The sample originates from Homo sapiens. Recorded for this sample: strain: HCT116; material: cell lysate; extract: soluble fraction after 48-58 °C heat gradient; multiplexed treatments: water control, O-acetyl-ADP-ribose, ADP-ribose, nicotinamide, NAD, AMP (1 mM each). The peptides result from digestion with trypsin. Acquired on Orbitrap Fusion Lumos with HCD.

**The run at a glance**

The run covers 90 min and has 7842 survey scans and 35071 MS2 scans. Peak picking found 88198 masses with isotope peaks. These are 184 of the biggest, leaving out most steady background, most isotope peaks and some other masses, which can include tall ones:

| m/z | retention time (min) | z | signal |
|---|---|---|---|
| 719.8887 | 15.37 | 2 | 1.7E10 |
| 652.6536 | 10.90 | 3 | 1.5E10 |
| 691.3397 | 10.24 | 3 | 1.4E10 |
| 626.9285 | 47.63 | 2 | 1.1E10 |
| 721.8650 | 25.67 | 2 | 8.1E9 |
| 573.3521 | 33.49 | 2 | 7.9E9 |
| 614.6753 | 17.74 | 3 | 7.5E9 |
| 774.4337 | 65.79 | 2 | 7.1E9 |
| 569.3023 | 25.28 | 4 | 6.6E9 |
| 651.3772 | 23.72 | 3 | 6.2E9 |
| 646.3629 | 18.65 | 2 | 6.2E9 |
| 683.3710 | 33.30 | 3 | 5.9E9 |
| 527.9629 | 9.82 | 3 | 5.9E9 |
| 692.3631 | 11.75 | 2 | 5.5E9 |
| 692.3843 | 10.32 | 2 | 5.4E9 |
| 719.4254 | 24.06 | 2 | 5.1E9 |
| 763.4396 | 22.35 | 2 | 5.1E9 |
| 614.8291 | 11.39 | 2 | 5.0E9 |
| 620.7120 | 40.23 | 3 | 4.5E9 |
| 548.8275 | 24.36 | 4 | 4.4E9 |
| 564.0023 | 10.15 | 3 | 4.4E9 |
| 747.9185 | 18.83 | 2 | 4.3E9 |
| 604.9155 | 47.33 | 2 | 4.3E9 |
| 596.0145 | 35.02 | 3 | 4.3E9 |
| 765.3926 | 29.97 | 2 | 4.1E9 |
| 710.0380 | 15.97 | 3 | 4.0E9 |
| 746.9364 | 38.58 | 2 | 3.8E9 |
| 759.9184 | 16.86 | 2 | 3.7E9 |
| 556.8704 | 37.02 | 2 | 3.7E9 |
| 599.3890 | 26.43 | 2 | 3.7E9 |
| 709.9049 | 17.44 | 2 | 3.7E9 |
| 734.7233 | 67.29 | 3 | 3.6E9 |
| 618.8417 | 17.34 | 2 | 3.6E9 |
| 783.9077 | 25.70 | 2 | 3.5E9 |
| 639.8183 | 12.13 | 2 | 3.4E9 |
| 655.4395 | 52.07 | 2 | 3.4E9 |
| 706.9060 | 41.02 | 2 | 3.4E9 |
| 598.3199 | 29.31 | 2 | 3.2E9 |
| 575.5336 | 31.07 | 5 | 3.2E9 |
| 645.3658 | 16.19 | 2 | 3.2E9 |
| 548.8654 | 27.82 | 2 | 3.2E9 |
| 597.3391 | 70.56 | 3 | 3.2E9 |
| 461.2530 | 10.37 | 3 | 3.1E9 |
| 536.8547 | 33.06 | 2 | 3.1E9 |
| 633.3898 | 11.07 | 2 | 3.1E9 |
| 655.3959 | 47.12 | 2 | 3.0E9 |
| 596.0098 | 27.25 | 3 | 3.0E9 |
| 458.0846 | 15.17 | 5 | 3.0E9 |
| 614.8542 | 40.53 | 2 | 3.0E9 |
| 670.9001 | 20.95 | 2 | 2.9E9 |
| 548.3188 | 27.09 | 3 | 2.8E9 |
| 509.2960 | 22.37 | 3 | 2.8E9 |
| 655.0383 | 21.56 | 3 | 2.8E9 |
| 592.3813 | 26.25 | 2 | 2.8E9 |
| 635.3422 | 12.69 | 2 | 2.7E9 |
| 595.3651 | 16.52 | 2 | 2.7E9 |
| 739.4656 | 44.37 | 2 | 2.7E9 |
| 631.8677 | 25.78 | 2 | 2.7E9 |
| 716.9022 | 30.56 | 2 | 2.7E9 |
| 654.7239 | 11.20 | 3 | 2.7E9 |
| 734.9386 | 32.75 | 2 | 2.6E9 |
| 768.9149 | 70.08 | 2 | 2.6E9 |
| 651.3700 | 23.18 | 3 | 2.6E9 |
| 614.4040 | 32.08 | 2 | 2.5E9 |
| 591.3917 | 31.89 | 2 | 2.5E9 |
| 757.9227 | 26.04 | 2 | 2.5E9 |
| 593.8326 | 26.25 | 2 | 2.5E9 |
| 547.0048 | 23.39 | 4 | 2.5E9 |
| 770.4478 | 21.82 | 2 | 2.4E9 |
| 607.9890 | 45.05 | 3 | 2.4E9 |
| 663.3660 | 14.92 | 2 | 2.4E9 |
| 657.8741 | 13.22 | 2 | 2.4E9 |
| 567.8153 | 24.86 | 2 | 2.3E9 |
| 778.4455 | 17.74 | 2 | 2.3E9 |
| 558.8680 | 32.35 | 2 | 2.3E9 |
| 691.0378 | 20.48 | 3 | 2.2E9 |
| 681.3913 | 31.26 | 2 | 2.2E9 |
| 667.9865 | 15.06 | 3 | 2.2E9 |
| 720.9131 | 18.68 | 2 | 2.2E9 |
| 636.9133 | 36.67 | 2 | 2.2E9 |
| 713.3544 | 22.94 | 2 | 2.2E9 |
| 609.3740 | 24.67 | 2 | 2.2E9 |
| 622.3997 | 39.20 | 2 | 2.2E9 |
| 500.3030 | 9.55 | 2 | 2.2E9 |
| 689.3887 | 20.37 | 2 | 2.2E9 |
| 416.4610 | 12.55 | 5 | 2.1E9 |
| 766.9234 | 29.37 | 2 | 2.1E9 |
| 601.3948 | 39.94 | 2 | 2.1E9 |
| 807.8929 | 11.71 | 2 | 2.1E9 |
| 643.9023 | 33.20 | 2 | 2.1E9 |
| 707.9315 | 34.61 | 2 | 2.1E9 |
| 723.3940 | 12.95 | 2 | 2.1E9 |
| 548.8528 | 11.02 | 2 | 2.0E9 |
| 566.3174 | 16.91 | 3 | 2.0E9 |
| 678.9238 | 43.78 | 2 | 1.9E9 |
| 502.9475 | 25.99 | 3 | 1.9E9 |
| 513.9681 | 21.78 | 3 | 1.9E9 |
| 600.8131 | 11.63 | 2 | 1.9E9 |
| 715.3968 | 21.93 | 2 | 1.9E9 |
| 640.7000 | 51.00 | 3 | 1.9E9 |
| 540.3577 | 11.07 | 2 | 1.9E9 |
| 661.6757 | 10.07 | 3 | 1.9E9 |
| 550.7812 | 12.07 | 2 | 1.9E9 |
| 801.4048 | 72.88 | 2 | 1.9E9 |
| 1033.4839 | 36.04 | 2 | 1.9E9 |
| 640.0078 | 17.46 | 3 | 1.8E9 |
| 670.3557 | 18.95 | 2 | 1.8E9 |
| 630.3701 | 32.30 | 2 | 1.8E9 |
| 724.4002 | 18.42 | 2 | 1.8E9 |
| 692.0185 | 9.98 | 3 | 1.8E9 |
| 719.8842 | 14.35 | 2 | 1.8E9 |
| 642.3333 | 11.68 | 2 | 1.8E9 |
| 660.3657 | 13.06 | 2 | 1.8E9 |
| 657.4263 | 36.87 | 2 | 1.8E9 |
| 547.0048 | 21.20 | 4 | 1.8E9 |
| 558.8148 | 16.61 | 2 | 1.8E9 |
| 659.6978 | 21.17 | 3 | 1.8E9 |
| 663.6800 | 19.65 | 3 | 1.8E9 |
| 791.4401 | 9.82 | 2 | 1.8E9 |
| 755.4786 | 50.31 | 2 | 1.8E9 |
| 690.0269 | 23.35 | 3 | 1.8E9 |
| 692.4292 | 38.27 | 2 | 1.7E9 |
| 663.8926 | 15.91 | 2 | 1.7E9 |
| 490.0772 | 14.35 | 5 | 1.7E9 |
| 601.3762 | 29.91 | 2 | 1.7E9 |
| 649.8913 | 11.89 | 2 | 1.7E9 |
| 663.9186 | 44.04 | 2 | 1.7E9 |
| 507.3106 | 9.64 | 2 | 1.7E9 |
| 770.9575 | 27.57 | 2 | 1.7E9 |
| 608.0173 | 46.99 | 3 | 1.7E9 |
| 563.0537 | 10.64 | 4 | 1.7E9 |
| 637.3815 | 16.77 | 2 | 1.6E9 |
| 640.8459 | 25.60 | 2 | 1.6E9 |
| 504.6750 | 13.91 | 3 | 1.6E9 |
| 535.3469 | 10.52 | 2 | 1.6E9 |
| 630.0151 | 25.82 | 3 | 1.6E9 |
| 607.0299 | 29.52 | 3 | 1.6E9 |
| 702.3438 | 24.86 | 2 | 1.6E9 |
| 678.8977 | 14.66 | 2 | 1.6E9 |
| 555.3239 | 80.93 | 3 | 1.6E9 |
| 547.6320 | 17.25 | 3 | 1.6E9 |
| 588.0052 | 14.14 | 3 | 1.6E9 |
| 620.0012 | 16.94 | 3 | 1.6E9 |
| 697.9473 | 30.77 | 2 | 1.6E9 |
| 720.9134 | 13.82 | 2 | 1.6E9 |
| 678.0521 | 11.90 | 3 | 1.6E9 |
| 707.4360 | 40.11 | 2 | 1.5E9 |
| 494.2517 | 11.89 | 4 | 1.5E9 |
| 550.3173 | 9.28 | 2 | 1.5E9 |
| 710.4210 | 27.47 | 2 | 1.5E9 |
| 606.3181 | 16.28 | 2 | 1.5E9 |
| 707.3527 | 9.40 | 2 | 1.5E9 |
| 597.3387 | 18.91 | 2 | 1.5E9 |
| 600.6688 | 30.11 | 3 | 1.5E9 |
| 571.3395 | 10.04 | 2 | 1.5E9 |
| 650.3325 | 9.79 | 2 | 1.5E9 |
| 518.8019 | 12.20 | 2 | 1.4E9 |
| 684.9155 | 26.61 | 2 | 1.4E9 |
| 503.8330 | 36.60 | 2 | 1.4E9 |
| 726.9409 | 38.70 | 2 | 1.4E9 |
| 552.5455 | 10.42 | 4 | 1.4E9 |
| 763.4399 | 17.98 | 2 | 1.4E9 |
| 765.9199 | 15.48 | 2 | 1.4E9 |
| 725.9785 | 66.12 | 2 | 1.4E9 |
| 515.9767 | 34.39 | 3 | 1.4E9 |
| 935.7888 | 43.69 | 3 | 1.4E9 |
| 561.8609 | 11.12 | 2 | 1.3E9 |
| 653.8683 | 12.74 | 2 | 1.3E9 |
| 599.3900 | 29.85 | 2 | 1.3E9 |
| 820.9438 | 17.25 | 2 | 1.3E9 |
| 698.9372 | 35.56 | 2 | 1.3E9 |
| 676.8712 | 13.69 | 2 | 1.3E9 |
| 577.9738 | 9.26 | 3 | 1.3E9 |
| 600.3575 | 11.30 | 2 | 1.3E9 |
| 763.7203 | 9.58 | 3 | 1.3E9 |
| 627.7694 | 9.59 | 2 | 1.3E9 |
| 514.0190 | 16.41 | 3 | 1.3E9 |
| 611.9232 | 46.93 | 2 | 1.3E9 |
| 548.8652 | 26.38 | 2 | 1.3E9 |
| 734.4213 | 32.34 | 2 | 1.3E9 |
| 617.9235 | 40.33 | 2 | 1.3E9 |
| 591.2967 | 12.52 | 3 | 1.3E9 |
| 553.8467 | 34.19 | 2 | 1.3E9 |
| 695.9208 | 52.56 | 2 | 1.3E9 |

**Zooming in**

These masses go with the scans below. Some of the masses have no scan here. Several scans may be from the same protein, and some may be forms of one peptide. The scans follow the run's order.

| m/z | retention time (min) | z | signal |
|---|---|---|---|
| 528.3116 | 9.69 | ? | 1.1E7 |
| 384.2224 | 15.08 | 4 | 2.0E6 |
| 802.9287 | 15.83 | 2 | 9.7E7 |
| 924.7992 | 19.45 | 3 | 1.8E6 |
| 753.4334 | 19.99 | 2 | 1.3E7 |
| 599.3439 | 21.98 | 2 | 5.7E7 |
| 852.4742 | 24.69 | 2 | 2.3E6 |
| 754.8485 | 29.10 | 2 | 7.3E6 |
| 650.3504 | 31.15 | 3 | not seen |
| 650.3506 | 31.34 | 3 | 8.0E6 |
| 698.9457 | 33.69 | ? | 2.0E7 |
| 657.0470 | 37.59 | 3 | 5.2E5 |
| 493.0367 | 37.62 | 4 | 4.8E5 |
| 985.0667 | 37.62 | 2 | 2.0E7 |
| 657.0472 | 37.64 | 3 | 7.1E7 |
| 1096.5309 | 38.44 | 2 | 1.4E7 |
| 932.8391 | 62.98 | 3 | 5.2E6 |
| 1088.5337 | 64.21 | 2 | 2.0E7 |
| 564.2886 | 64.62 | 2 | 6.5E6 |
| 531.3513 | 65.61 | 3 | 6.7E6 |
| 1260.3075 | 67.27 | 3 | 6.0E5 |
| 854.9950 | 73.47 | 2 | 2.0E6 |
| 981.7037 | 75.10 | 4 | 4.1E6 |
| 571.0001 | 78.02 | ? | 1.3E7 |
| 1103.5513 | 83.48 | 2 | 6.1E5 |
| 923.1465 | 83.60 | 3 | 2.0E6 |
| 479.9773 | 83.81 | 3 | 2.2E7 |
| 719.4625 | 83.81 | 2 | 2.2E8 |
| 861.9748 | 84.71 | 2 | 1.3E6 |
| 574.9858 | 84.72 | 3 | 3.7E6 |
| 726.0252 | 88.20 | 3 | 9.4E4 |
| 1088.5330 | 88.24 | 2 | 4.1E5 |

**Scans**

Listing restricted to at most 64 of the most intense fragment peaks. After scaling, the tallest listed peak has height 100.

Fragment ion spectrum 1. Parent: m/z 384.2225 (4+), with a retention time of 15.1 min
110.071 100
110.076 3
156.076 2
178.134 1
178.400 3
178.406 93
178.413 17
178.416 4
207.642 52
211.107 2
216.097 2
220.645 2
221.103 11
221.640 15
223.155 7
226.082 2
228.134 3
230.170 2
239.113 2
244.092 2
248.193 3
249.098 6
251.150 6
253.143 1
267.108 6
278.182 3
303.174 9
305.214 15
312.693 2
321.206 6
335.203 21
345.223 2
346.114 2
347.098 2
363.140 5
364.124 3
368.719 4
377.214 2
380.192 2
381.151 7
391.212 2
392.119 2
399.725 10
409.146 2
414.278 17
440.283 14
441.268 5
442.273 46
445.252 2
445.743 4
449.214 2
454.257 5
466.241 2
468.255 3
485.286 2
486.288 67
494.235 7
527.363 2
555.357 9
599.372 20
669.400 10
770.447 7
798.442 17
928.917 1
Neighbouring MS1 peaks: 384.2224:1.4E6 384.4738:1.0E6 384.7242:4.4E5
Ions assigned: no ion series assigned
First choice: unknown

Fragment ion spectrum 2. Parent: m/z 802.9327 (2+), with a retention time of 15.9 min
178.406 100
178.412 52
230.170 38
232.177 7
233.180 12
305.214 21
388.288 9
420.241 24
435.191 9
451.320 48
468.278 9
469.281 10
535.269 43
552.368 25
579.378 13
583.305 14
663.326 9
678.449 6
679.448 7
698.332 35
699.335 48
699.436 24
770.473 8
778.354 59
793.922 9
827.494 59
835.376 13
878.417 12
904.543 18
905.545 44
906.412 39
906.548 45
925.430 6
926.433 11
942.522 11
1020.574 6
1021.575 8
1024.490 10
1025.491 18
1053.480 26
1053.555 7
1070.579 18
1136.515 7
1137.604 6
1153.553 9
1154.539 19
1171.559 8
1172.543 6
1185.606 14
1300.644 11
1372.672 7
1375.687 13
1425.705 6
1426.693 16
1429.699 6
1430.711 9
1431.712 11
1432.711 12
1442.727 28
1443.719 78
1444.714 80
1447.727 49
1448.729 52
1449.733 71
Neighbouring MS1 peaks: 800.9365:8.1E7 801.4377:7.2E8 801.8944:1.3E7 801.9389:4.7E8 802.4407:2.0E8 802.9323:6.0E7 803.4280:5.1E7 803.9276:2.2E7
Ions assigned: 305.21 intact tag; 420.24 b1; 451.32 y1; 535.27 b2; 552.37 y2; 663.33 b3; 699.44 y3; 770.47 y4; 778.35 b4; 793.92 prec-H2O 2+; 827.49 y5; 835.38 b5; 878.42 a6; 906.41 b6; 942.52 y6; 1025.49 a7; 1053.48 b7; 1053.56 y7-NH3; 1070.58 y7; 1136.52 b8-H2O; 1154.54 b8; 1185.61 y8
First choice: [TMTpro]-DDQDGAFTK[TMTpro]
ID confidence: 90%
Source protein: Bleomycin hydrolase (BLMH, Q13867)

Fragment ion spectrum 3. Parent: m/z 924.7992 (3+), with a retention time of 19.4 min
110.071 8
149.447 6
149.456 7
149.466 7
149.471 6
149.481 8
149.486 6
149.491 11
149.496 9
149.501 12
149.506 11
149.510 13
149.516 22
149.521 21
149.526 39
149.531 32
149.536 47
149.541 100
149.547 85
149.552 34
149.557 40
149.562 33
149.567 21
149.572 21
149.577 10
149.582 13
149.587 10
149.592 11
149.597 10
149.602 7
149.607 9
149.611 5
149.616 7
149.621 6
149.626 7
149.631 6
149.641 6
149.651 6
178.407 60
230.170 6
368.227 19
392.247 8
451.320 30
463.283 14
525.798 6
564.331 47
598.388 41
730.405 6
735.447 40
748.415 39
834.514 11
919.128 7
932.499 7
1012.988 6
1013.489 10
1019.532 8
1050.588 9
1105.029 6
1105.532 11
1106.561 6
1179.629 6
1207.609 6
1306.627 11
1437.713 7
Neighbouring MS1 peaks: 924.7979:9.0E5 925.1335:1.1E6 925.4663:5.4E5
Ions assigned: 110.07 immonium H; 368.23 y3 2+; 392.25 b1; 451.32 y1; 463.28 b2; 525.80 y6 2+; 564.33 b3; 598.39 y2; 730.41 b5-H2O; 735.45 y3; 748.42 b5; 834.51 y4; 919.13 prec-NH3 3+; 932.50 b7; 1012.99 y15 2+; 1013.49 y15 2+ M+1; 1019.53 b8; 1050.59 y6; 1105.03 y17 2+; 1105.53 y17 2+ M+1; 1106.56 b9; 1179.63 y7; 1207.61 b10; 1437.71 y9
First choice: [TMTpro]-SATPSPSSSTQEEESEVHFK[TMTpro]
ID confidence: 99%
Source protein: TOX high mobility group box family member 2 (TOX2, Q96NM4)

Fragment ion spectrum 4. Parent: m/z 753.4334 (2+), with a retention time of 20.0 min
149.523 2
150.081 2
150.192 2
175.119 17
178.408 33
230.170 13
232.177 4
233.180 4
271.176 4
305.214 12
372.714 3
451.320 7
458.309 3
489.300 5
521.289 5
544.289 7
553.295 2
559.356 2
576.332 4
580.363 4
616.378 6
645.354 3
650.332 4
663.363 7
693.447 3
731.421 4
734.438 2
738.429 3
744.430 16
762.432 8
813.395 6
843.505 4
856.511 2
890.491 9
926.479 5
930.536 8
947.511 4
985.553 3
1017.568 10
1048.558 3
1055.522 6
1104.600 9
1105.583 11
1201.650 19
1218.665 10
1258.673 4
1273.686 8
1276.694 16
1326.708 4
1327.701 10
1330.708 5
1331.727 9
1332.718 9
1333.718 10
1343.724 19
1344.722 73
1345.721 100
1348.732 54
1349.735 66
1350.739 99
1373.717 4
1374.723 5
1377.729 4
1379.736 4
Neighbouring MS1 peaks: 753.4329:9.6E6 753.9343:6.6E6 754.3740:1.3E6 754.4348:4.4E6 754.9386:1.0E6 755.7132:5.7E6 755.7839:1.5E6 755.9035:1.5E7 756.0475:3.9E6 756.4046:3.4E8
Ions assigned: 175.12 y1; 271.18 y2-NH3; 305.21 intact tag; 458.31 y4; 489.30 b2; 544.29 y11-NH3 2+; 559.36 y5; 576.33 b3; 616.38 y6; 645.35 b4-H2O; 663.36 b4; 734.44 a5; 744.43 y7; 762.43 b5; 843.51 y8; 890.49 b6; 930.54 y9; 947.51 b7; 1017.57 y10; 1048.56 b8; 1104.60 y11; 1105.58 b9; 1218.67 b10
First choice: [TMTpro]-PSSSVQGTGLIR
ID confidence: 99%
Source protein: Rho GTPase-activating protein 12 (ARHGAP12, Q8IWW6)

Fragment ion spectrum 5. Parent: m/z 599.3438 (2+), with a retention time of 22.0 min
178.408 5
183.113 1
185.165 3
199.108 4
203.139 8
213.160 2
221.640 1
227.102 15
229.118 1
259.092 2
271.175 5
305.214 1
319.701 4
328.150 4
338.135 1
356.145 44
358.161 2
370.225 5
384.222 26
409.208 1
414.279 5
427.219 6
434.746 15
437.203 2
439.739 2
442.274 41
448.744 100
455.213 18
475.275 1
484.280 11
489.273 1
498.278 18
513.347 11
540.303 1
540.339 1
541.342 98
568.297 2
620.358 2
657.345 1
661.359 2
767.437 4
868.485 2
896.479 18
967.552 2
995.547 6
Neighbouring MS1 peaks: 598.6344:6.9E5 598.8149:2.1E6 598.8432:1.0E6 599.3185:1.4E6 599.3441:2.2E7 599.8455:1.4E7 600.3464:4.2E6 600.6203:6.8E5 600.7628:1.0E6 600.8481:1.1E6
Ions assigned: 185.17 internal-VL-CO; 199.11 internal-PE-CO; 203.14 y2; 213.16 internal-VL; 227.10 internal-PE; 229.12 internal-EV; 259.09 internal-EE; 305.21 intact tag; 338.14 internal-PEE-H2O; 356.15 internal-PEE; 358.16 internal-EEV; 384.22 b4 2+; 414.28 a1; 439.74 b5-H2O 2+; 442.27 b1; 448.74 b5 2+; 455.21 internal-VPEE; 489.27 b6-H2O 2+; 498.28 b6 2+; 513.35 a2; 541.34 b2; 568.30 internal-PEEVL; 657.35 y6; 767.44 b4; 868.49 a5; 896.48 b5; 967.55 a6; 995.55 b6
First choice: [TMTpro]-HVPEEVLA
ID confidence: 95%
Source protein: Bleomycin hydrolase (BLMH, Q13867)

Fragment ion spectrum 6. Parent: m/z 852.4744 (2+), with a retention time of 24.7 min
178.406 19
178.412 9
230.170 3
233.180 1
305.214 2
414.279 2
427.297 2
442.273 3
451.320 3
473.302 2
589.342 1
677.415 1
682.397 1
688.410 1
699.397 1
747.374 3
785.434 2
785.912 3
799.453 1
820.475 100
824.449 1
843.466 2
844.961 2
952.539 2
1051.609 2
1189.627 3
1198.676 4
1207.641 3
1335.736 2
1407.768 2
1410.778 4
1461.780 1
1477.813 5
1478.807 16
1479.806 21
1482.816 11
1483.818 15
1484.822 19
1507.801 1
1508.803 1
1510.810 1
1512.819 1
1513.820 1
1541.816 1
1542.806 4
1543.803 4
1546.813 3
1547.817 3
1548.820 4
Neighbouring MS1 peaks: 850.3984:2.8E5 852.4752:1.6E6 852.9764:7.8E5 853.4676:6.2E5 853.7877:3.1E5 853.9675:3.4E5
Ions assigned: 305.21 intact tag; 414.28 a1; 442.27 b1; 451.32 y1; 589.34 b2; 688.41 b3; 699.40 y3; 820.48 prec-CH4SO 2+; 843.47 prec-H2O 2+; 952.54 y6-CH4SO; 1051.61 y7-CH4SO; 1189.63 b8-CH4SO; 1198.68 y8-CH4SO
First choice: [TMTpro]-HFVGM[Oxidation]LPEK[TMTpro] and a sodium ion in place of a proton (+21.982 Da), position not fixed by the fragments
ID confidence: 40%
Source protein: Destrin (DSTN, P60981), if the peptide is right

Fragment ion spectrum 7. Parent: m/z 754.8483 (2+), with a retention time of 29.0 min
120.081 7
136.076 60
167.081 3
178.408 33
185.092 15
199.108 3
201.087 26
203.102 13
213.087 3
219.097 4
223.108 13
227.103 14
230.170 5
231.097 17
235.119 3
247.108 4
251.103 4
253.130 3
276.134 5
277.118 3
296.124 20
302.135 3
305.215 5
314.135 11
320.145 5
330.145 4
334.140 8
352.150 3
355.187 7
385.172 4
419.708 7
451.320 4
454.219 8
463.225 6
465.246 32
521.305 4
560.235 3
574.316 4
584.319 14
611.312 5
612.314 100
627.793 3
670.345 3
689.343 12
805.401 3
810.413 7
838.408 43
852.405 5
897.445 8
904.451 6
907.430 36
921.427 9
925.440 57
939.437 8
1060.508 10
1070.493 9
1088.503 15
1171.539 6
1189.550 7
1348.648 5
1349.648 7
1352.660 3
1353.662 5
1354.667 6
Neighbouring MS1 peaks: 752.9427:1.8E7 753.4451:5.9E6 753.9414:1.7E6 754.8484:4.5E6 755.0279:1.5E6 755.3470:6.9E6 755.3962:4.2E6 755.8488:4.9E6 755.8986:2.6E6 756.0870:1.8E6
Ions assigned: 120.08 immonium F; 136.08 immonium Y; 185.09 internal-TT-H2O; 199.11 internal-PE-CO; 201.09 y2-H2O; 203.10 internal-TT; 213.09 internal-TE-H2O; 219.10 y2; 223.11 internal-SY-CO; 227.10 internal-PE; 231.10 internal-TE; 251.10 internal-SY; 296.12 internal-PES-H2O; 302.14 y3-H2O; 305.22 intact tag; 314.14 internal-PES; 320.15 y3; 334.14 internal-SYT-H2O; 352.15 internal-SYT; 465.25 b1; 584.32 a2; 612.31 b2; 810.41 a4; 838.41 b4; 897.45 a5; 907.43 b5-H2O; 925.44 b5; 1060.51 a6; 1070.49 b6-H2O; 1088.50 b6; 1171.54 b7-H2O; 1189.55 b7
First choice: [TMTpro]-C[Carbamidomethyl]FPESYTTEA
ID confidence: 99%
Source protein: Bleomycin hydrolase (BLMH, Q13867)

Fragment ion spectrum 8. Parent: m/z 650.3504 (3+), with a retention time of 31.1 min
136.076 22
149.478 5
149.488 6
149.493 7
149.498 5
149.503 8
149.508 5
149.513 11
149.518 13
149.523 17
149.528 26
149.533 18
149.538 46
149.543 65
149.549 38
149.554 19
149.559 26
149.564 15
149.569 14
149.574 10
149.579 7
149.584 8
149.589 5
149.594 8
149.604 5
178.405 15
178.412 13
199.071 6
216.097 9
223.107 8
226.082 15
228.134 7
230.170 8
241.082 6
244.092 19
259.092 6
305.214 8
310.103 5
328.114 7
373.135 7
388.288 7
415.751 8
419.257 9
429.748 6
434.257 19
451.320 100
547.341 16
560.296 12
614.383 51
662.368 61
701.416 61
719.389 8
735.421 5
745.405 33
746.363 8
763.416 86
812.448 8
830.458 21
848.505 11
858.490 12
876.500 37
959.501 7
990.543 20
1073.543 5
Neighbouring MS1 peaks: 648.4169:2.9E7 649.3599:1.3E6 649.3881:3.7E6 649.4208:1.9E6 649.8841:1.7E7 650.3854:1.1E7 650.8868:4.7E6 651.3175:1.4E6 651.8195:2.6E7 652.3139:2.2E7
Ions assigned: 136.08 immonium Y; 216.10 internal-NE-CO; 226.08 internal-NE-H2O; 228.13 internal-LN; 241.08 internal-EE-H2O; 244.09 internal-NE; 259.09 internal-EE; 305.21 intact tag; 373.14 internal-NEE; 434.26 b1; 451.32 y1; 547.34 b2; 614.38 y2; 662.37 b3; 701.42 y3; 735.42 a4; 745.41 b4-H2O; 763.42 b4; 812.45 y4-H2O; 830.46 y4; 848.51 a5; 858.49 b5-H2O; 876.50 b5; 959.50 y5; 990.54 b6; 1073.54 y6
First choice: [TMTpro]-ELDTLNEESYK[TMTpro]
ID confidence: 99%
Source protein: 14-3-3 protein beta/alpha (YWHAB, P31946)

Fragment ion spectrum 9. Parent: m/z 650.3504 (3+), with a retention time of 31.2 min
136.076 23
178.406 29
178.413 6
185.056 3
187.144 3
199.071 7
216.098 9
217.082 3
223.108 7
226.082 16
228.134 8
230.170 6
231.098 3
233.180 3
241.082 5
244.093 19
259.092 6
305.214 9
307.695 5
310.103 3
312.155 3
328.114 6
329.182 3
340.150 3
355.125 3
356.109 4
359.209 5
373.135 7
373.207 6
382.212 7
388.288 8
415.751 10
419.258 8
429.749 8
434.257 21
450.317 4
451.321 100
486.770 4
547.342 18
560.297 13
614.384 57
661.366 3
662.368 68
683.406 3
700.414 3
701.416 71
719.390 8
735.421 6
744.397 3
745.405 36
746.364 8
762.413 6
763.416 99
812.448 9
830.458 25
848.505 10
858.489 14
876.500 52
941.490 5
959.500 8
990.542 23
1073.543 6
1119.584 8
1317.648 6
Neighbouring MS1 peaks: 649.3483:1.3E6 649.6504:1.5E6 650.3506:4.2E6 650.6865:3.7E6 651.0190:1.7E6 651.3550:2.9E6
Same precursor as scan 8 and at about the same time. Shared peaks include that scan's b5, b6, y1, y2, y3, y4, y5 and y6.
Ions assigned: 136.08 immonium Y; 199.07 internal-DT-H2O; 216.10 internal-NE-CO; 217.08 internal-DT; 226.08 internal-NE-H2O; 228.13 internal-LN; 231.10 internal-EE-CO; 241.08 internal-EE-H2O; 244.09 internal-NE; 259.09 internal-EE; 305.21 intact tag; 307.70 y2 2+; 329.18 internal-TLN; 355.13 internal-NEE-H2O; 373.14 internal-NEE; 434.26 b1; 451.32 y1; 547.34 b2; 614.38 y2; 662.37 b3; 683.41 y3-H2O; 701.42 y3; 735.42 a4; 745.41 b4-H2O; 763.42 b4; 812.45 y4-H2O; 830.46 y4; 848.51 a5; 858.49 b5-H2O; 876.50 b5; 941.49 y5-H2O; 959.50 y5; 990.54 b6; 1073.54 y6; 1119.58 b7; 1317.65 b9-H2O
First choice: [TMTpro]-ELDTLNEESYK[TMTpro]
ID confidence: 99%
Source protein: 14-3-3 protein beta/alpha (YWHAB, P31946)

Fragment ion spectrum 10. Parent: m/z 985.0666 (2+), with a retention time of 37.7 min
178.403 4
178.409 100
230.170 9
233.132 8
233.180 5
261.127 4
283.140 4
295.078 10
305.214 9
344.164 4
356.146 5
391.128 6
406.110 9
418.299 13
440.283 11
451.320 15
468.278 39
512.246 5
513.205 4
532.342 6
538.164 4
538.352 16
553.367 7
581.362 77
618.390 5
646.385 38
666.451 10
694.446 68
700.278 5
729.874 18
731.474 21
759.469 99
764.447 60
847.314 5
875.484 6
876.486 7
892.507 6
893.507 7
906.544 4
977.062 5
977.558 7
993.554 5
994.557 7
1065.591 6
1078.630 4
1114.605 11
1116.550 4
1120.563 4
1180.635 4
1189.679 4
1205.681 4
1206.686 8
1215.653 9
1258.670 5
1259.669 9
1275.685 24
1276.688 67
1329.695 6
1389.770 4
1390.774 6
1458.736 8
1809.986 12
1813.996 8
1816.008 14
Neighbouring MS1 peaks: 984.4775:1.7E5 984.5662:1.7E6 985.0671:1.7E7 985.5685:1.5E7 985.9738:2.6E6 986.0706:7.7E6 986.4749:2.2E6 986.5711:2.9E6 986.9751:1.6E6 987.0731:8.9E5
Ions assigned: 283.14 internal-PNA; 305.21 intact tag; 440.28 a1; 451.32 y1; 468.28 b1; 512.25 internal-PNATQ; 538.35 y2; 553.37 a2; 581.36 b2; 666.45 a3; 694.45 b3; 764.45 y4; 875.48 y5-NH3; 892.51 y5; 893.51 y5 M+1; 993.55 y6; 1205.68 b8; 1258.67 y9-NH3; 1275.69 y9
First choice: [TMTpro]-YLIPNATQPESK[TMTpro]
ID confidence: 99%
Source protein: 14-3-3 protein beta/alpha (YWHAB, P31946)

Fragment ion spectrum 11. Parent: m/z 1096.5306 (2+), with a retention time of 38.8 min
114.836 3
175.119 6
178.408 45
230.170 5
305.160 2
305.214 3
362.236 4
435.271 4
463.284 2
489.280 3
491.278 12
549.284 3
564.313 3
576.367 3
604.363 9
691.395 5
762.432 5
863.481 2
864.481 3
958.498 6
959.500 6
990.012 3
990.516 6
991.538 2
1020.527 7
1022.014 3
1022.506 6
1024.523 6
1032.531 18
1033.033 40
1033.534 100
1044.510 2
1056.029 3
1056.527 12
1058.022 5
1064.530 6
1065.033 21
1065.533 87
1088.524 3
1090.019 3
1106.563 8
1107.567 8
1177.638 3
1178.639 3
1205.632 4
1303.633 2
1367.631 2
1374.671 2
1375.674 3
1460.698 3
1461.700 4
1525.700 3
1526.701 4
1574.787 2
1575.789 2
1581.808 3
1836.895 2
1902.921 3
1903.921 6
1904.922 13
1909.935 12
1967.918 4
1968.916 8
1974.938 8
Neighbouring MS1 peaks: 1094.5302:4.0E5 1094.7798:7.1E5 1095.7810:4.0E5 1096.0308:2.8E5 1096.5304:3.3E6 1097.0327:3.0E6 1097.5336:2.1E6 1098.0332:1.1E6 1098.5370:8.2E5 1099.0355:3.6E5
Ions assigned: 175.12 y1; 305.16 y2-NH3; 305.21 intact tag; 362.24 b1; 435.27 y3; 463.28 a2; 491.28 b2; 564.31 y4; 576.37 a3; 604.36 b3; 691.40 b4; 762.43 b5; 863.48 b6; 991.54 b7; 1064.53 prec-CH4SO 2+; 1106.56 b8; 1107.57 b8 M+1; 1177.64 a9; 1178.64 a9 M+1; 1205.63 b9
First choice: [TMTpro]-GEISATQDVM[Oxidation]M[Oxidation]EEIFR
ID confidence: 90%
Source protein: Bleomycin hydrolase (BLMH, Q13867)

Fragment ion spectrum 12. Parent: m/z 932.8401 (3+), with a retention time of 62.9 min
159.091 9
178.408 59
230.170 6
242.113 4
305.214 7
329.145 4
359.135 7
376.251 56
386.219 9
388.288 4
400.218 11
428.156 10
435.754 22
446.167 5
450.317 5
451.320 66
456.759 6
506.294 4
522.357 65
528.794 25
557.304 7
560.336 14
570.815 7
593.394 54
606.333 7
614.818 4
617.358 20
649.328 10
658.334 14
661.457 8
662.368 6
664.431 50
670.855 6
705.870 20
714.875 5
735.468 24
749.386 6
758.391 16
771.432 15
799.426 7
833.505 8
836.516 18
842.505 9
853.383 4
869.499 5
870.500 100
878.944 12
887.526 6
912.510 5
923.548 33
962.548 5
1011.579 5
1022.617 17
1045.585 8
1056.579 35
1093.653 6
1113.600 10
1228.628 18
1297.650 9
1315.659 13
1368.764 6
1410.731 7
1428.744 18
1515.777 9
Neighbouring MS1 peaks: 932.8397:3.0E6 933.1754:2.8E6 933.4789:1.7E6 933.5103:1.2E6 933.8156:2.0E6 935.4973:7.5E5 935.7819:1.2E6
Ions assigned: 159.09 immonium W; 242.11 internal-PSG; 305.21 intact tag; 359.14 internal-WGD; 376.25 b1; 446.17 internal-WGDS; 451.32 y1; 522.36 y2; 560.34 b3; 593.39 y3; 617.36 b4; 664.43 y4; 735.47 y5; 771.43 b6; 836.52 y6; 842.51 a7; 870.50 b7; 923.55 y7; 1022.62 y8; 1056.58 b8; 1093.65 y9; 1113.60 b9; 1228.63 b10; 1297.65 b11-H2O; 1315.66 b11; 1368.76 y12; 1410.73 b12-H2O; 1428.74 b12; 1515.78 b13
First choice: [TMTpro]-APSGPGVWGDSISSTAVSTAAAAK[TMTpro]
ID confidence: 99%
Source protein: Trinucleotide repeat-containing gene 6C protein (TNRC6C, Q9HCJ0)

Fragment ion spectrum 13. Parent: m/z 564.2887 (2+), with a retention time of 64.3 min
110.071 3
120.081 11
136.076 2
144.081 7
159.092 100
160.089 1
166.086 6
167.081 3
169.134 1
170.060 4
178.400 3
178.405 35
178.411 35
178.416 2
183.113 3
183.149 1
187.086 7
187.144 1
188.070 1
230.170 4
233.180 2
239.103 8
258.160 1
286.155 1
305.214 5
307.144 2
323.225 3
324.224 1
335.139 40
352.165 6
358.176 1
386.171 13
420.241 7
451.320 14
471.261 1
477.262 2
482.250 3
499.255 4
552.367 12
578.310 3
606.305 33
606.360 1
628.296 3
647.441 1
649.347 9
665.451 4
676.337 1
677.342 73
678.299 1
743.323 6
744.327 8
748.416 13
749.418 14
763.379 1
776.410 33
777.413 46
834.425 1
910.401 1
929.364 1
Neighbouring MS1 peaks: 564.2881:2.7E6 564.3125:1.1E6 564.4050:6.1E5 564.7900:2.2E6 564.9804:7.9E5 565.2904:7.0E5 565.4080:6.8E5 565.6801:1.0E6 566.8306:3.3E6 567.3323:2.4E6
Ions assigned: 120.08 immonium F; 159.09 immonium W; 166.09 y1; 258.16 internal-VW-CO; 286.16 internal-VW; 305.21 intact tag; 352.17 y2; 420.24 b1; 477.26 b2; 578.31 a3; 606.31 b3; 649.35 a4; 677.34 b4; 748.42 a5; 776.41 b5
First choice: [TMTpro]-DGEAVWF
ID confidence: 98%
Source protein: Bleomycin hydrolase (BLMH, Q13867)

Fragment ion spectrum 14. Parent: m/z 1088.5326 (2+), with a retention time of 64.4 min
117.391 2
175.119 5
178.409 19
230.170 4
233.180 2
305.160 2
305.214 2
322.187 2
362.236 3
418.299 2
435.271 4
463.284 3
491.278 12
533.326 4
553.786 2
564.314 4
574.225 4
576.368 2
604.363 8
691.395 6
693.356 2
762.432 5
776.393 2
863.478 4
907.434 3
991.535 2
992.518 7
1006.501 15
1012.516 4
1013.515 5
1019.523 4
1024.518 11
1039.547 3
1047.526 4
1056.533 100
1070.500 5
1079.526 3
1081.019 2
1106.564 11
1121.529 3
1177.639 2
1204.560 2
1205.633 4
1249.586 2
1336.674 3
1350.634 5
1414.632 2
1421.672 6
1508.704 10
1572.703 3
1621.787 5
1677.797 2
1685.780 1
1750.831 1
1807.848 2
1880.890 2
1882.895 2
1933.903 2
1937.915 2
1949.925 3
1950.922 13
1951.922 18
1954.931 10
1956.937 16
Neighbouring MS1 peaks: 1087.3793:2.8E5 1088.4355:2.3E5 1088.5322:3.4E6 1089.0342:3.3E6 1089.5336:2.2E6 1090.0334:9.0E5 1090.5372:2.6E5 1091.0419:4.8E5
Relative to scan 11, the neutral mass is about 16.00 Da lighter. Recurring here: that scan's b5, b6, b7, b8, b9, y1, y3 and y4.
Ions assigned: 175.12 y1; 305.16 y2-NH3; 305.21 intact tag; 322.19 y2; 362.24 b1; 435.27 y3; 463.28 a2; 491.28 b2; 564.31 y4; 576.37 a3; 604.36 b3; 691.40 b4; 693.36 y5; 762.43 b5; 776.39 y6-CH4SO; 863.48 b6; 907.43 y7-CH4SO; 991.54 b7; 1006.50 y8-CH4SO; 1056.53 prec-CH4SO 2+; 1070.50 y8; 1079.53 prec-H2O 2+; 1106.56 b8; 1121.53 y9-CH4SO; 1177.64 a9; 1205.63 b9; 1249.59 y10-CH4SO; 1336.67 b10; 1350.63 y11-CH4SO; 1414.63 y11; 1421.67 y12-CH4SO; 1508.70 y13-CH4SO; 1572.70 y13; 1621.79 y14-CH4SO; 1677.80 b13-CH4SO; 1685.78 y14; 1750.83 y15-CH4SO
First choice: [TMTpro]-GEISATQDVMM[Oxidation]EEIFR
ID confidence: 95%
Alternatives: [TMTpro]-GEISATQDVM[Oxidation]MEEIFR, 5%
The doubt is over which residue is modified.
Source protein: Bleomycin hydrolase (BLMH, Q13867)

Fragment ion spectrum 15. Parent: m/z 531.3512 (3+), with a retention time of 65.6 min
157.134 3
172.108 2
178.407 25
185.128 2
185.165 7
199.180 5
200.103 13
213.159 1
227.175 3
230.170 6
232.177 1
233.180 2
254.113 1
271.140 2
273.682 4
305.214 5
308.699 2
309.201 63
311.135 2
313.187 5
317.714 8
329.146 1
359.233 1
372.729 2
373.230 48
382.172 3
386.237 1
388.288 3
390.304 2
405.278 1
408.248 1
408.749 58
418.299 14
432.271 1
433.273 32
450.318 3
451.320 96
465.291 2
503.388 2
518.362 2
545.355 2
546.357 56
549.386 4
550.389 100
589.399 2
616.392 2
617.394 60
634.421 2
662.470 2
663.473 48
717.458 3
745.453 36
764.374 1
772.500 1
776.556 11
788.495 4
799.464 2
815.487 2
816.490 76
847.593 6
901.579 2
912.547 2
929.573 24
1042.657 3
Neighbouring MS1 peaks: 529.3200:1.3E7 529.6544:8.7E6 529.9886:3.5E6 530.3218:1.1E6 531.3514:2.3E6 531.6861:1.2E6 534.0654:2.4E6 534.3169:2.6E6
Ions assigned: 157.13 internal-LA-CO; 172.11 internal-AQ-CO; 185.13 internal-LA; 185.17 internal-LV-CO; 199.18 internal-LL-CO; 200.10 internal-AQ; 213.16 internal-LV; 227.18 internal-LL; 271.14 internal-AQA; 305.21 intact tag; 313.19 internal-LAQ; 405.28 a1; 433.27 b1; 451.32 y1; 518.36 a2; 546.36 b2; 550.39 y2; 589.40 a3; 617.39 b3; 663.47 y3; 717.46 a4; 745.45 b4; 776.56 y4; 788.50 a5; 799.46 b5-NH3; 816.49 b5; 847.59 y5; 901.58 a6; 912.55 b6-NH3; 929.57 b6; 1042.66 b7
First choice: [TMTpro]-QLAQALLVK[TMTpro]
ID confidence: 99%
Source protein: Trinucleotide repeat-containing gene 6C protein (TNRC6C, Q9HCJ0)

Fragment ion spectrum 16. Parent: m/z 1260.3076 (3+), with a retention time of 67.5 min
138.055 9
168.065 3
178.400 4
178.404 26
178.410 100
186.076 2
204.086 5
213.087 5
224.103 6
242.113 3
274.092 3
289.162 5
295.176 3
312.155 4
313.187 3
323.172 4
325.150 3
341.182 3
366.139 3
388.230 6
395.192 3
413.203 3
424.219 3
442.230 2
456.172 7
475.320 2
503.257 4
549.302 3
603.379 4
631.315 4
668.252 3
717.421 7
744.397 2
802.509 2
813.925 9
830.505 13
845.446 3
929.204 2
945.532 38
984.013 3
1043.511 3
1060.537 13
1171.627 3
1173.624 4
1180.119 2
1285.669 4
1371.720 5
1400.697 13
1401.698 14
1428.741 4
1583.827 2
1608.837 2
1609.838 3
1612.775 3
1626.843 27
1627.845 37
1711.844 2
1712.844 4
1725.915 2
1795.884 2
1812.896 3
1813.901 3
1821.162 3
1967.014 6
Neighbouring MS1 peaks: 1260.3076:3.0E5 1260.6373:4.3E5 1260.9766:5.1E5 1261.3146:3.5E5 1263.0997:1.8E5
Ions assigned: 213.09 internal-DP; 224.10 internal-PGS-H2O; 242.11 internal-PGS; 289.16 y2; 312.16 internal-PDV; 341.18 internal-PGSV; 388.23 y3; 413.20 internal-PDVT; 456.17 internal-DPEN; 475.32 b2; 503.26 y4; 603.38 b3; 631.32 y5; 668.25 internal-PENDPD; 717.42 b4; 744.40 y6; 802.51 a5; 813.93 y15 2+; 830.51 b5; 845.45 y7; 945.53 b6; 984.01 y19 2+; 1043.51 y9-NH3; 1060.54 y9; 1171.63 b8; 1173.62 y10; 1285.67 b9; 1371.72 y12; 1400.70 b10; 1401.70 b10 M+1; 1428.74 y13; 1608.84 y15-H2O; 1609.84 y15-H2O M+1; 1612.78 b12; 1626.84 y15; 1627.85 y15 M+1; 1711.84 b13; 1712.84 b13 M+1; 1725.92 y16; 1812.90 b14; 1813.90 b14 M+1; 1967.01 y19
First choice: [TMTpro]-GLQNIDPENDPDVTPGSVPTGPTINTTIQDVNR
ID confidence: 99%
Source protein: Trinucleotide repeat-containing gene 6C protein (TNRC6C, Q9HCJ0)

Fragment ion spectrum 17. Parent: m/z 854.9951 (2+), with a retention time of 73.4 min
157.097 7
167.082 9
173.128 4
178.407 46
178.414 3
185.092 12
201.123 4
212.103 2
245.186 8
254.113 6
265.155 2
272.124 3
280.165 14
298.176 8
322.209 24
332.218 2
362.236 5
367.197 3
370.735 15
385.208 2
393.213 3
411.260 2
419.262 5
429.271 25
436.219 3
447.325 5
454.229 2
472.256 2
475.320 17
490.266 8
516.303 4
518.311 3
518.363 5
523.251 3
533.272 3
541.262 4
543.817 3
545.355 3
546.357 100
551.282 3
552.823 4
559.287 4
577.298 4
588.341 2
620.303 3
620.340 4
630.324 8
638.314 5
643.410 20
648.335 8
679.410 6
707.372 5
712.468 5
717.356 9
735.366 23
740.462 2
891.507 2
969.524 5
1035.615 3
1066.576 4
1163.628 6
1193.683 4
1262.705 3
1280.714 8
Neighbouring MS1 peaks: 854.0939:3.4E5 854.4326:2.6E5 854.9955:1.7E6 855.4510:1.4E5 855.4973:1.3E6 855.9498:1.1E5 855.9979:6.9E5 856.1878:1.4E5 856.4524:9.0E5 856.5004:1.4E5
Ions assigned: 157.10 internal-SP-CO; 167.08 internal-SP-H2O; 173.13 internal-SL-CO; 185.09 internal-SP; 201.12 internal-SL; 245.19 y2; 254.11 internal-SPS-H2O; 272.12 internal-SPS; 280.17 internal-PSL-H2O; 298.18 internal-PSL; 332.22 y3; 362.24 b1; 385.21 internal-SPSL; 393.21 internal-PPPT; 411.26 y4-H2O; 429.27 y4; 447.33 a2; 454.23 internal-PPTSA; 475.32 b2; 490.27 internal-PPPPT; 516.30 y5; 518.36 a3; 541.26 internal-PPTSAS; 546.36 b3; 551.28 internal-PPPTSA; 577.30 internal-PPPPTS; 643.41 b4; 712.47 a5; 740.46 b5; 969.52 y10; 1035.62 b8; 1066.58 y11; 1163.63 y12; 1193.68 b10; 1262.71 b11-H2O; 1280.71 b11
First choice: [TMTpro]-GLAPPPPTSASPSLL
ID confidence: 99%
Source protein: WAS/WASL-interacting protein family member 2 (WIPF2, Q8TF74)

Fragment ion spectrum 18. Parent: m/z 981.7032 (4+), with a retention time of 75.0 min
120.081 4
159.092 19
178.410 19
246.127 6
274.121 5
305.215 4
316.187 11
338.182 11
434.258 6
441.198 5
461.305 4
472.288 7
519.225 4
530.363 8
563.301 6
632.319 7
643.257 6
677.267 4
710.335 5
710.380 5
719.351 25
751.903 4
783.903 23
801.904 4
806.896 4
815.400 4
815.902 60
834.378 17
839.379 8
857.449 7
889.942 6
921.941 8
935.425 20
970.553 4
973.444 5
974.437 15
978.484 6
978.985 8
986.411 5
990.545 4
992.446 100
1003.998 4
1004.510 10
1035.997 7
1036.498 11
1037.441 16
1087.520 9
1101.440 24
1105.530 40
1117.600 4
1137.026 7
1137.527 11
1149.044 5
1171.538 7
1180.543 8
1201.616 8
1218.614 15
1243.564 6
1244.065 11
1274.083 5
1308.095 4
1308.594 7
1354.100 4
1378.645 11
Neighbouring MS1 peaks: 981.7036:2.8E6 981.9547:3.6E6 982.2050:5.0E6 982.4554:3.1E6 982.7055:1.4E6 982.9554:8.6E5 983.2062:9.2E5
Ions assigned: 159.09 immonium W; 246.13 internal-C[Carbamidomethyl]L-CO; 274.12 internal-C[Carbamidomethyl]L; 305.22 intact tag; 316.19 y3; 434.26 b1; 441.20 internal-PDLD; 472.29 y4; 530.36 internal-PK[TMTpro]; 563.30 b2; 632.32 y5; 643.26 internal-PDLDSD; 710.34 b3; 719.35 y6; 806.90 b8-H2O 2+; 815.90 b8 2+; 834.38 y7; 839.38 b4; 921.94 b10 2+; 935.43 y8; 970.55 internal-PK[TMTpro]PDLD; 974.44 y9-H2O; 978.48 b11 2+; 978.99 b11 2+ M+1; 986.41 b5; 992.45 y9; 1036.00 b12 2+; 1036.50 b12 2+ M+1; 1037.44 b6-CH4SO; 1087.52 y10-H2O; 1101.44 b6; 1105.53 y10; 1137.03 b14 2+; 1137.53 b14 2+ M+1; 1171.54 b15-H2O 2+; 1180.54 b15 2+; 1218.61 y11; 1378.65 y12
First choice: [TMTpro]-EEM[Oxidation]EM[Oxidation]DPK[TMTpro]PDLDSDSWC[Carbamidomethyl]LLGTDSC[Carbamidomethyl]RPSL
ID confidence: 99%
Source protein: Serine/threonine-protein kinase Nek9 (NEK9, Q8TD19)

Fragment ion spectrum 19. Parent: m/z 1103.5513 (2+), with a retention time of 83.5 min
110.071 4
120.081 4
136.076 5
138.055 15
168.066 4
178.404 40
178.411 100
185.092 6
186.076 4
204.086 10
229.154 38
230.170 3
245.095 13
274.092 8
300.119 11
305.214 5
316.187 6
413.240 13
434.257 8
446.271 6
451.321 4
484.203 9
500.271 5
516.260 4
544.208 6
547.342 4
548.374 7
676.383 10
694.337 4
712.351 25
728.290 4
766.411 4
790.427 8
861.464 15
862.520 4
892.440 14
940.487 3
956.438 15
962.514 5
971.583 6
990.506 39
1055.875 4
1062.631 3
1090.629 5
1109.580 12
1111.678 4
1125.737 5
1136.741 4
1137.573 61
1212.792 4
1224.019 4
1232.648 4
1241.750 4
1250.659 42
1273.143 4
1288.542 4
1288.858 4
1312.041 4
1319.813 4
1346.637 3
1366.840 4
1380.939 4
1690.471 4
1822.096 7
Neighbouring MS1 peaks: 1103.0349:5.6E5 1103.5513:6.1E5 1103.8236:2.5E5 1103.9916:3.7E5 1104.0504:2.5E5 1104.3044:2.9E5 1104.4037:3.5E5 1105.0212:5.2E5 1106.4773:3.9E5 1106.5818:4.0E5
Ions assigned: 120.08 immonium F; 185.09 internal-SP; 229.15 y2; 245.10 internal-PM[Oxidation]; 300.12 internal-PDS; 305.21 intact tag; 316.19 y3; 413.24 y4; 434.26 b1; 484.20 internal-PDSPS; 500.27 y5; 544.21 internal-PM[Oxidation]PDS; 547.34 b2; 676.38 b3; 694.34 y7-H2O; 712.35 y7; 790.43 b4; 861.46 b5; 892.44 y9-CH4SO; 956.44 y9; 962.51 a6; 990.51 b6; 1109.58 a7; 1137.57 b7; 1232.65 b8-H2O; 1250.66 b8
First choice: [TMTpro]-ELENAEFIPM[Oxidation]PDSPSPL
ID confidence: 98%
Source protein: Serine/threonine-protein kinase Nek9 (NEK9, Q8TD19)

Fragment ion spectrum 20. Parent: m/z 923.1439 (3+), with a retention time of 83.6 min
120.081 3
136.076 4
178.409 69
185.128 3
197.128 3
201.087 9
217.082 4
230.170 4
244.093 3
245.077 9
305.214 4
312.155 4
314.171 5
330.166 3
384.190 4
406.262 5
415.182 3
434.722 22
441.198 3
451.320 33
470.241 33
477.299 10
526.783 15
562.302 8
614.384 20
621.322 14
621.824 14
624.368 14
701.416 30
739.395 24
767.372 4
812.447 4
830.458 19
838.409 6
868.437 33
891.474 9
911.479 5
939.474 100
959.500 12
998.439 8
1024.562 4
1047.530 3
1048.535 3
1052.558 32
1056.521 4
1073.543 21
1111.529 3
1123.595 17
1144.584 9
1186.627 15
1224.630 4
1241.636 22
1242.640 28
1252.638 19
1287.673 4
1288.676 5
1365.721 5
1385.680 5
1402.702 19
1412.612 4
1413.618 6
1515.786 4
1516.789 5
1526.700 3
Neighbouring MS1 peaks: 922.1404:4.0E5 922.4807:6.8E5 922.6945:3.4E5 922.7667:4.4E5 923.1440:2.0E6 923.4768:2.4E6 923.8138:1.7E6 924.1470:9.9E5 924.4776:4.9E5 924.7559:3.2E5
Compared with scan 8, the neutral mass is about 818.38 Da heavier. The peaks in common include scan 8's y1, y2, y3, y4, y5 and y6. Moved by the same mass: that scan's b1 to 1252.64 (b9 here), b2 to 1365.72 (b10 here).
Ions assigned: 120.08 immonium F; 136.08 immonium Y; 185.13 internal-AI; 201.09 internal-EA; 217.08 internal-DT; 244.09 internal-NE; 245.08 internal-DE; 305.21 intact tag; 312.16 internal-LDT-H2O; 314.17 internal-EAI; 330.17 internal-LDT; 406.26 b1; 451.32 y1; 477.30 b2; 614.38 y2; 624.37 b3; 701.42 y3; 739.40 b4; 812.45 y4-H2O; 830.46 y4; 868.44 b5; 911.48 a6; 939.47 b6; 959.50 y5; 1024.56 a7; 1052.56 b7; 1056.52 y6-NH3; 1073.54 y6; 1123.60 b8; 1186.63 y7; 1252.64 b9; 1287.67 y8; 1288.68 y8 M+1; 1365.72 b10; 1385.68 y9-NH3; 1402.70 y9; 1515.79 y10; 1516.79 y10 M+1
First choice: [TMTpro]-TAFDEAIAELDTLNEESYK[TMTpro]
ID confidence: 99%
Source protein: 14-3-3 protein beta/alpha (YWHAB, P31946)

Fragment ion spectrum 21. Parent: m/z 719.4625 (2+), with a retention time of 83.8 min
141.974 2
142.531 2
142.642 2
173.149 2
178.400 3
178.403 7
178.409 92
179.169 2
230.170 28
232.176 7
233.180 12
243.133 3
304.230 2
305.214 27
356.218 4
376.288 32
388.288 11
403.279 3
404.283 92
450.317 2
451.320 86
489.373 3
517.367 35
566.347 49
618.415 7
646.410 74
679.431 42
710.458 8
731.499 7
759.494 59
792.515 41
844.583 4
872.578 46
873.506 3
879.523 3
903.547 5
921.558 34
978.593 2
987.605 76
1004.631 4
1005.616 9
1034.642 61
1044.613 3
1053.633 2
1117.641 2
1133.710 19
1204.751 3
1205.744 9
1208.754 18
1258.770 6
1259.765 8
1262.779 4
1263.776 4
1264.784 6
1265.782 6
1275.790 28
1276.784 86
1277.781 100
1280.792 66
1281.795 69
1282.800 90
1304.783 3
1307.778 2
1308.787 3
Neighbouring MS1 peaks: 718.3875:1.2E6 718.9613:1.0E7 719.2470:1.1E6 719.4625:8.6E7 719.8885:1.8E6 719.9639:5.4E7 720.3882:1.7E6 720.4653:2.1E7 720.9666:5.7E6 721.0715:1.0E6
Ions assigned: 243.13 internal-LE; 305.21 intact tag; 356.22 internal-LEL; 376.29 a1; 404.28 b1; 451.32 y1; 489.37 a2; 517.37 b2; 566.35 y2; 618.42 a3; 646.41 b3; 679.43 y3; 710.46 prec-H2O 2+; 731.50 a4; 759.49 b4; 792.52 y4; 844.58 a5; 872.58 b5; 903.55 y5-H2O; 921.56 y5; 987.61 b6; 1034.64 y6
First choice: [TMTpro]-VLELLDK[TMTpro]
ID confidence: 99%
Source protein: 14-3-3 protein beta/alpha (YWHAB, P31946) (or a close relative)

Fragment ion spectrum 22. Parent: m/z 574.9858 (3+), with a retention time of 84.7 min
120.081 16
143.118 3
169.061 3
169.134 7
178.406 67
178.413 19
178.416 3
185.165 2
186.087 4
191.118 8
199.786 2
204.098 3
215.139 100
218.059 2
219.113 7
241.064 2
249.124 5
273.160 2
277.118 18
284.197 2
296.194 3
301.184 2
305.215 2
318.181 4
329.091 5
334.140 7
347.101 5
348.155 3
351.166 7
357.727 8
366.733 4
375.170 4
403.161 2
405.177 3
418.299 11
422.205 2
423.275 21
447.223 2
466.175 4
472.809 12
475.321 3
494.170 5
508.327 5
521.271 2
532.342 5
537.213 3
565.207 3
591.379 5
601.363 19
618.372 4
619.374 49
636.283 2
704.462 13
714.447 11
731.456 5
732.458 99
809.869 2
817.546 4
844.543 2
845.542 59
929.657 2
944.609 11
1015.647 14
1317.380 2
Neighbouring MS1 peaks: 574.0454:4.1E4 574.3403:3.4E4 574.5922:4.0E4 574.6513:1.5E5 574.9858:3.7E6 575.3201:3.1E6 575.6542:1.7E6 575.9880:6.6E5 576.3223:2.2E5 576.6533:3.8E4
Ions assigned: 120.08 immonium F; 191.12 internal-AF-CO; 215.14 y2; 218.06 internal-GC[Carbamidomethyl]; 219.11 internal-AF; 249.12 internal-FE-CO; 277.12 internal-FE; 284.20 internal-IVA; 305.22 intact tag; 318.18 internal-VAF; 329.09 internal-EGC[Carbamidomethyl]-H2O; 334.14 internal-FEG; 347.10 internal-EGC[Carbamidomethyl]; 348.16 internal-AFE; 375.17 y3; 405.18 internal-AFEG; 418.30 b1; 447.22 internal-VAFE; 475.32 b2; 494.17 internal-FEGC[Carbamidomethyl]; 532.34 b3; 591.38 a4; 601.36 b4-H2O; 619.37 b4; 704.46 a5; 714.45 b5-H2O; 732.46 b5; 817.55 a6; 845.54 b6; 944.61 b7; 1015.65 b8
First choice: [TMTpro]-LGGSLIVAFEGC[Carbamidomethyl]PV
ID confidence: 99%
Source protein: Destrin (DSTN, P60981)

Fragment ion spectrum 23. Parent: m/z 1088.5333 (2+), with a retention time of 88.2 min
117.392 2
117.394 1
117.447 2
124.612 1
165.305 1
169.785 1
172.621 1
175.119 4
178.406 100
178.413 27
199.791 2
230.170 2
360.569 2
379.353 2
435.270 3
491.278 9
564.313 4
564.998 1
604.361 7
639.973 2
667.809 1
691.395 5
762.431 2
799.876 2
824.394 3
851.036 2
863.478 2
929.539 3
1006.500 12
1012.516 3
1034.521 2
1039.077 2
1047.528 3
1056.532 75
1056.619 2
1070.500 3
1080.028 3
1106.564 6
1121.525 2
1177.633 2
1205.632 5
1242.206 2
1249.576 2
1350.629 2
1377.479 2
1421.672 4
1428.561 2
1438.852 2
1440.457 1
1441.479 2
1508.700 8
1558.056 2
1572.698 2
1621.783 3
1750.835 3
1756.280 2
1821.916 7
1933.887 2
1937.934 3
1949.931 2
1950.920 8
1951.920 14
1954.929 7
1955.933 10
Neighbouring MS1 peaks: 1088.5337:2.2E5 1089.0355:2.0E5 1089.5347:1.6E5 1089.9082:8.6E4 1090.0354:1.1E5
Same precursor as scan 14, but 24 min later. A modification may sit on another residue here, which would move the fragments between the two sites. The peaks in common include scan 14's b6, b8, b9, y1, y3, y4, y8 and y13.
Ions assigned: 175.12 y1; 435.27 y3; 491.28 b2; 564.31 y4; 604.36 b3; 691.40 b4; 762.43 b5; 824.39 y6; 863.48 b6; 1006.50 y8-CH4SO; 1056.53 prec-CH4SO 2+; 1070.50 y8; 1106.56 b8; 1121.53 y9-CH4SO; 1177.63 a9; 1205.63 b9; 1350.63 y11-CH4SO; 1421.67 y12-CH4SO; 1508.70 y13-CH4SO; 1572.70 y13; 1621.78 y14-CH4SO; 1750.84 y15-CH4SO; 1937.93 b15-CH4SO
First choice: [TMTpro]-GEISATQDVM[Oxidation]MEEIFR
ID confidence: 85%
Source protein: Bleomycin hydrolase (BLMH, Q13867)

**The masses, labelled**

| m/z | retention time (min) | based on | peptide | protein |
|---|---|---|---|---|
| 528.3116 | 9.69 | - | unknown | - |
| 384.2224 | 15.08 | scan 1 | unknown | - |
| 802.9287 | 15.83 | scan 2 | [TMTpro]-DDQDGAFTK[TMTpro] | BLMH |
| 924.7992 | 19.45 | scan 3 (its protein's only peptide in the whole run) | [TMTpro]-SATPSPSSSTQEEESEVHFK[TMTpro] | TOX2 (rests on one peptide) |
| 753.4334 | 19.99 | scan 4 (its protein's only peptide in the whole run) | [TMTpro]-PSSSVQGTGLIR | ARHGAP12 (rests on one peptide) |
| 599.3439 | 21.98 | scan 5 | [TMTpro]-HVPEEVLA | BLMH |
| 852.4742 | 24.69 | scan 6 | [TMTpro]-HFVGM[Oxidation]LPEK[TMTpro] with a sodium ion in place of a proton (+21.982 Da) (unlocalised) (only a guess) | DSTN, if the peptide is right |
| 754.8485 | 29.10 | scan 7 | [TMTpro]-C[Carbamidomethyl]FPESYTTEA | BLMH |
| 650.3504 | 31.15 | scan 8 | [TMTpro]-ELDTLNEESYK[TMTpro] | YWHAB |
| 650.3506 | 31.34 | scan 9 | [TMTpro]-ELDTLNEESYK[TMTpro] | YWHAB |
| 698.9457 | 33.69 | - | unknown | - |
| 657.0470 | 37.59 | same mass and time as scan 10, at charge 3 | [TMTpro]-YLIPNATQPESK[TMTpro] | YWHAB |
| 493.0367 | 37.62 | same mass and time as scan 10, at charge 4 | [TMTpro]-YLIPNATQPESK[TMTpro] | YWHAB |
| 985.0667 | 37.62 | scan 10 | [TMTpro]-YLIPNATQPESK[TMTpro] | YWHAB |
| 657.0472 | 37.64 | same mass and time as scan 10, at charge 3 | [TMTpro]-YLIPNATQPESK[TMTpro] | YWHAB |
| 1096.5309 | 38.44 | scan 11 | [TMTpro]-GEISATQDVM[Oxidation]M[Oxidation]EEIFR | BLMH |
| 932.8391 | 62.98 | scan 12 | [TMTpro]-APSGPGVWGDSISSTAVSTAAAAK[TMTpro] | TNRC6C |
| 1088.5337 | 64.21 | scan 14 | [TMTpro]-GEISATQDVMM[Oxidation]EEIFR (site uncertain) | BLMH |
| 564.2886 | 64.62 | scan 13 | [TMTpro]-DGEAVWF | BLMH |
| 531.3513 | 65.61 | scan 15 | [TMTpro]-QLAQALLVK[TMTpro] | TNRC6C |
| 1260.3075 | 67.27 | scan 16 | [TMTpro]-GLQNIDPENDPDVTPGSVPTGPTINTTIQDVNR | TNRC6C |
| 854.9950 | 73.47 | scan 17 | [TMTpro]-GLAPPPPTSASPSLL | WIPF2 |
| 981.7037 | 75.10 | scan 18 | [TMTpro]-EEM[Oxidation]EM[Oxidation]DPK[TMTpro]PDLDSDSWC[Carbamidomethyl]LLGTDSC[Carbamidomethyl]RPSL | NEK9 |
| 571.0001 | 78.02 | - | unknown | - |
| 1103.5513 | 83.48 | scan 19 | [TMTpro]-ELENAEFIPM[Oxidation]PDSPSPL | NEK9 |
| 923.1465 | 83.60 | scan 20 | [TMTpro]-TAFDEAIAELDTLNEESYK[TMTpro] | YWHAB |
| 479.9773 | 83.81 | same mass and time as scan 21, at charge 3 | [TMTpro]-VLELLDK[TMTpro] | YWHAB (or a close relative) |
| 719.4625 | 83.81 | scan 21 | [TMTpro]-VLELLDK[TMTpro] | YWHAB (or a close relative) |
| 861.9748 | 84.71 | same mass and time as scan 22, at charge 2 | [TMTpro]-LGGSLIVAFEGC[Carbamidomethyl]PV | DSTN |
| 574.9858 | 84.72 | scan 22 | [TMTpro]-LGGSLIVAFEGC[Carbamidomethyl]PV | DSTN |
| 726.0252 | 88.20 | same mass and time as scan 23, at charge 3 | [TMTpro]-GEISATQDVM[Oxidation]MEEIFR | BLMH |
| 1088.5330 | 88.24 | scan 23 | [TMTpro]-GEISATQDVM[Oxidation]MEEIFR | BLMH |

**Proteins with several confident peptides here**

- Scans 2, 5, 7, 11, 13, 14 and 23: 5 peptides of Bleomycin hydrolase (BLMH, Q13867). These scans cover residues 164-173, 203-218, 318-324, 383-391 and 428-435 of its 455 residues.
- Scans 8, 9, 10, 20 and 21: 4 peptides of 14-3-3 protein beta/alpha (YWHAB, P31946). These scans cover residues 99-117 and 196-214 of its 246 residues. 1 of the peptides could also come from a close relative.
- Scans 12, 15 and 16: 3 peptides of Trinucleotide repeat-containing gene 6C protein (TNRC6C, Q9HCJ0). These scans cover residues 740-763, 1412-1420 and 1604-1636 of its 1936 residues.
- Scans 18 and 19: 2 peptides of Serine/threonine-protein kinase Nek9 (NEK9, Q8TD19). These scans cover residues 815-831 and 952-979 of its 979 residues.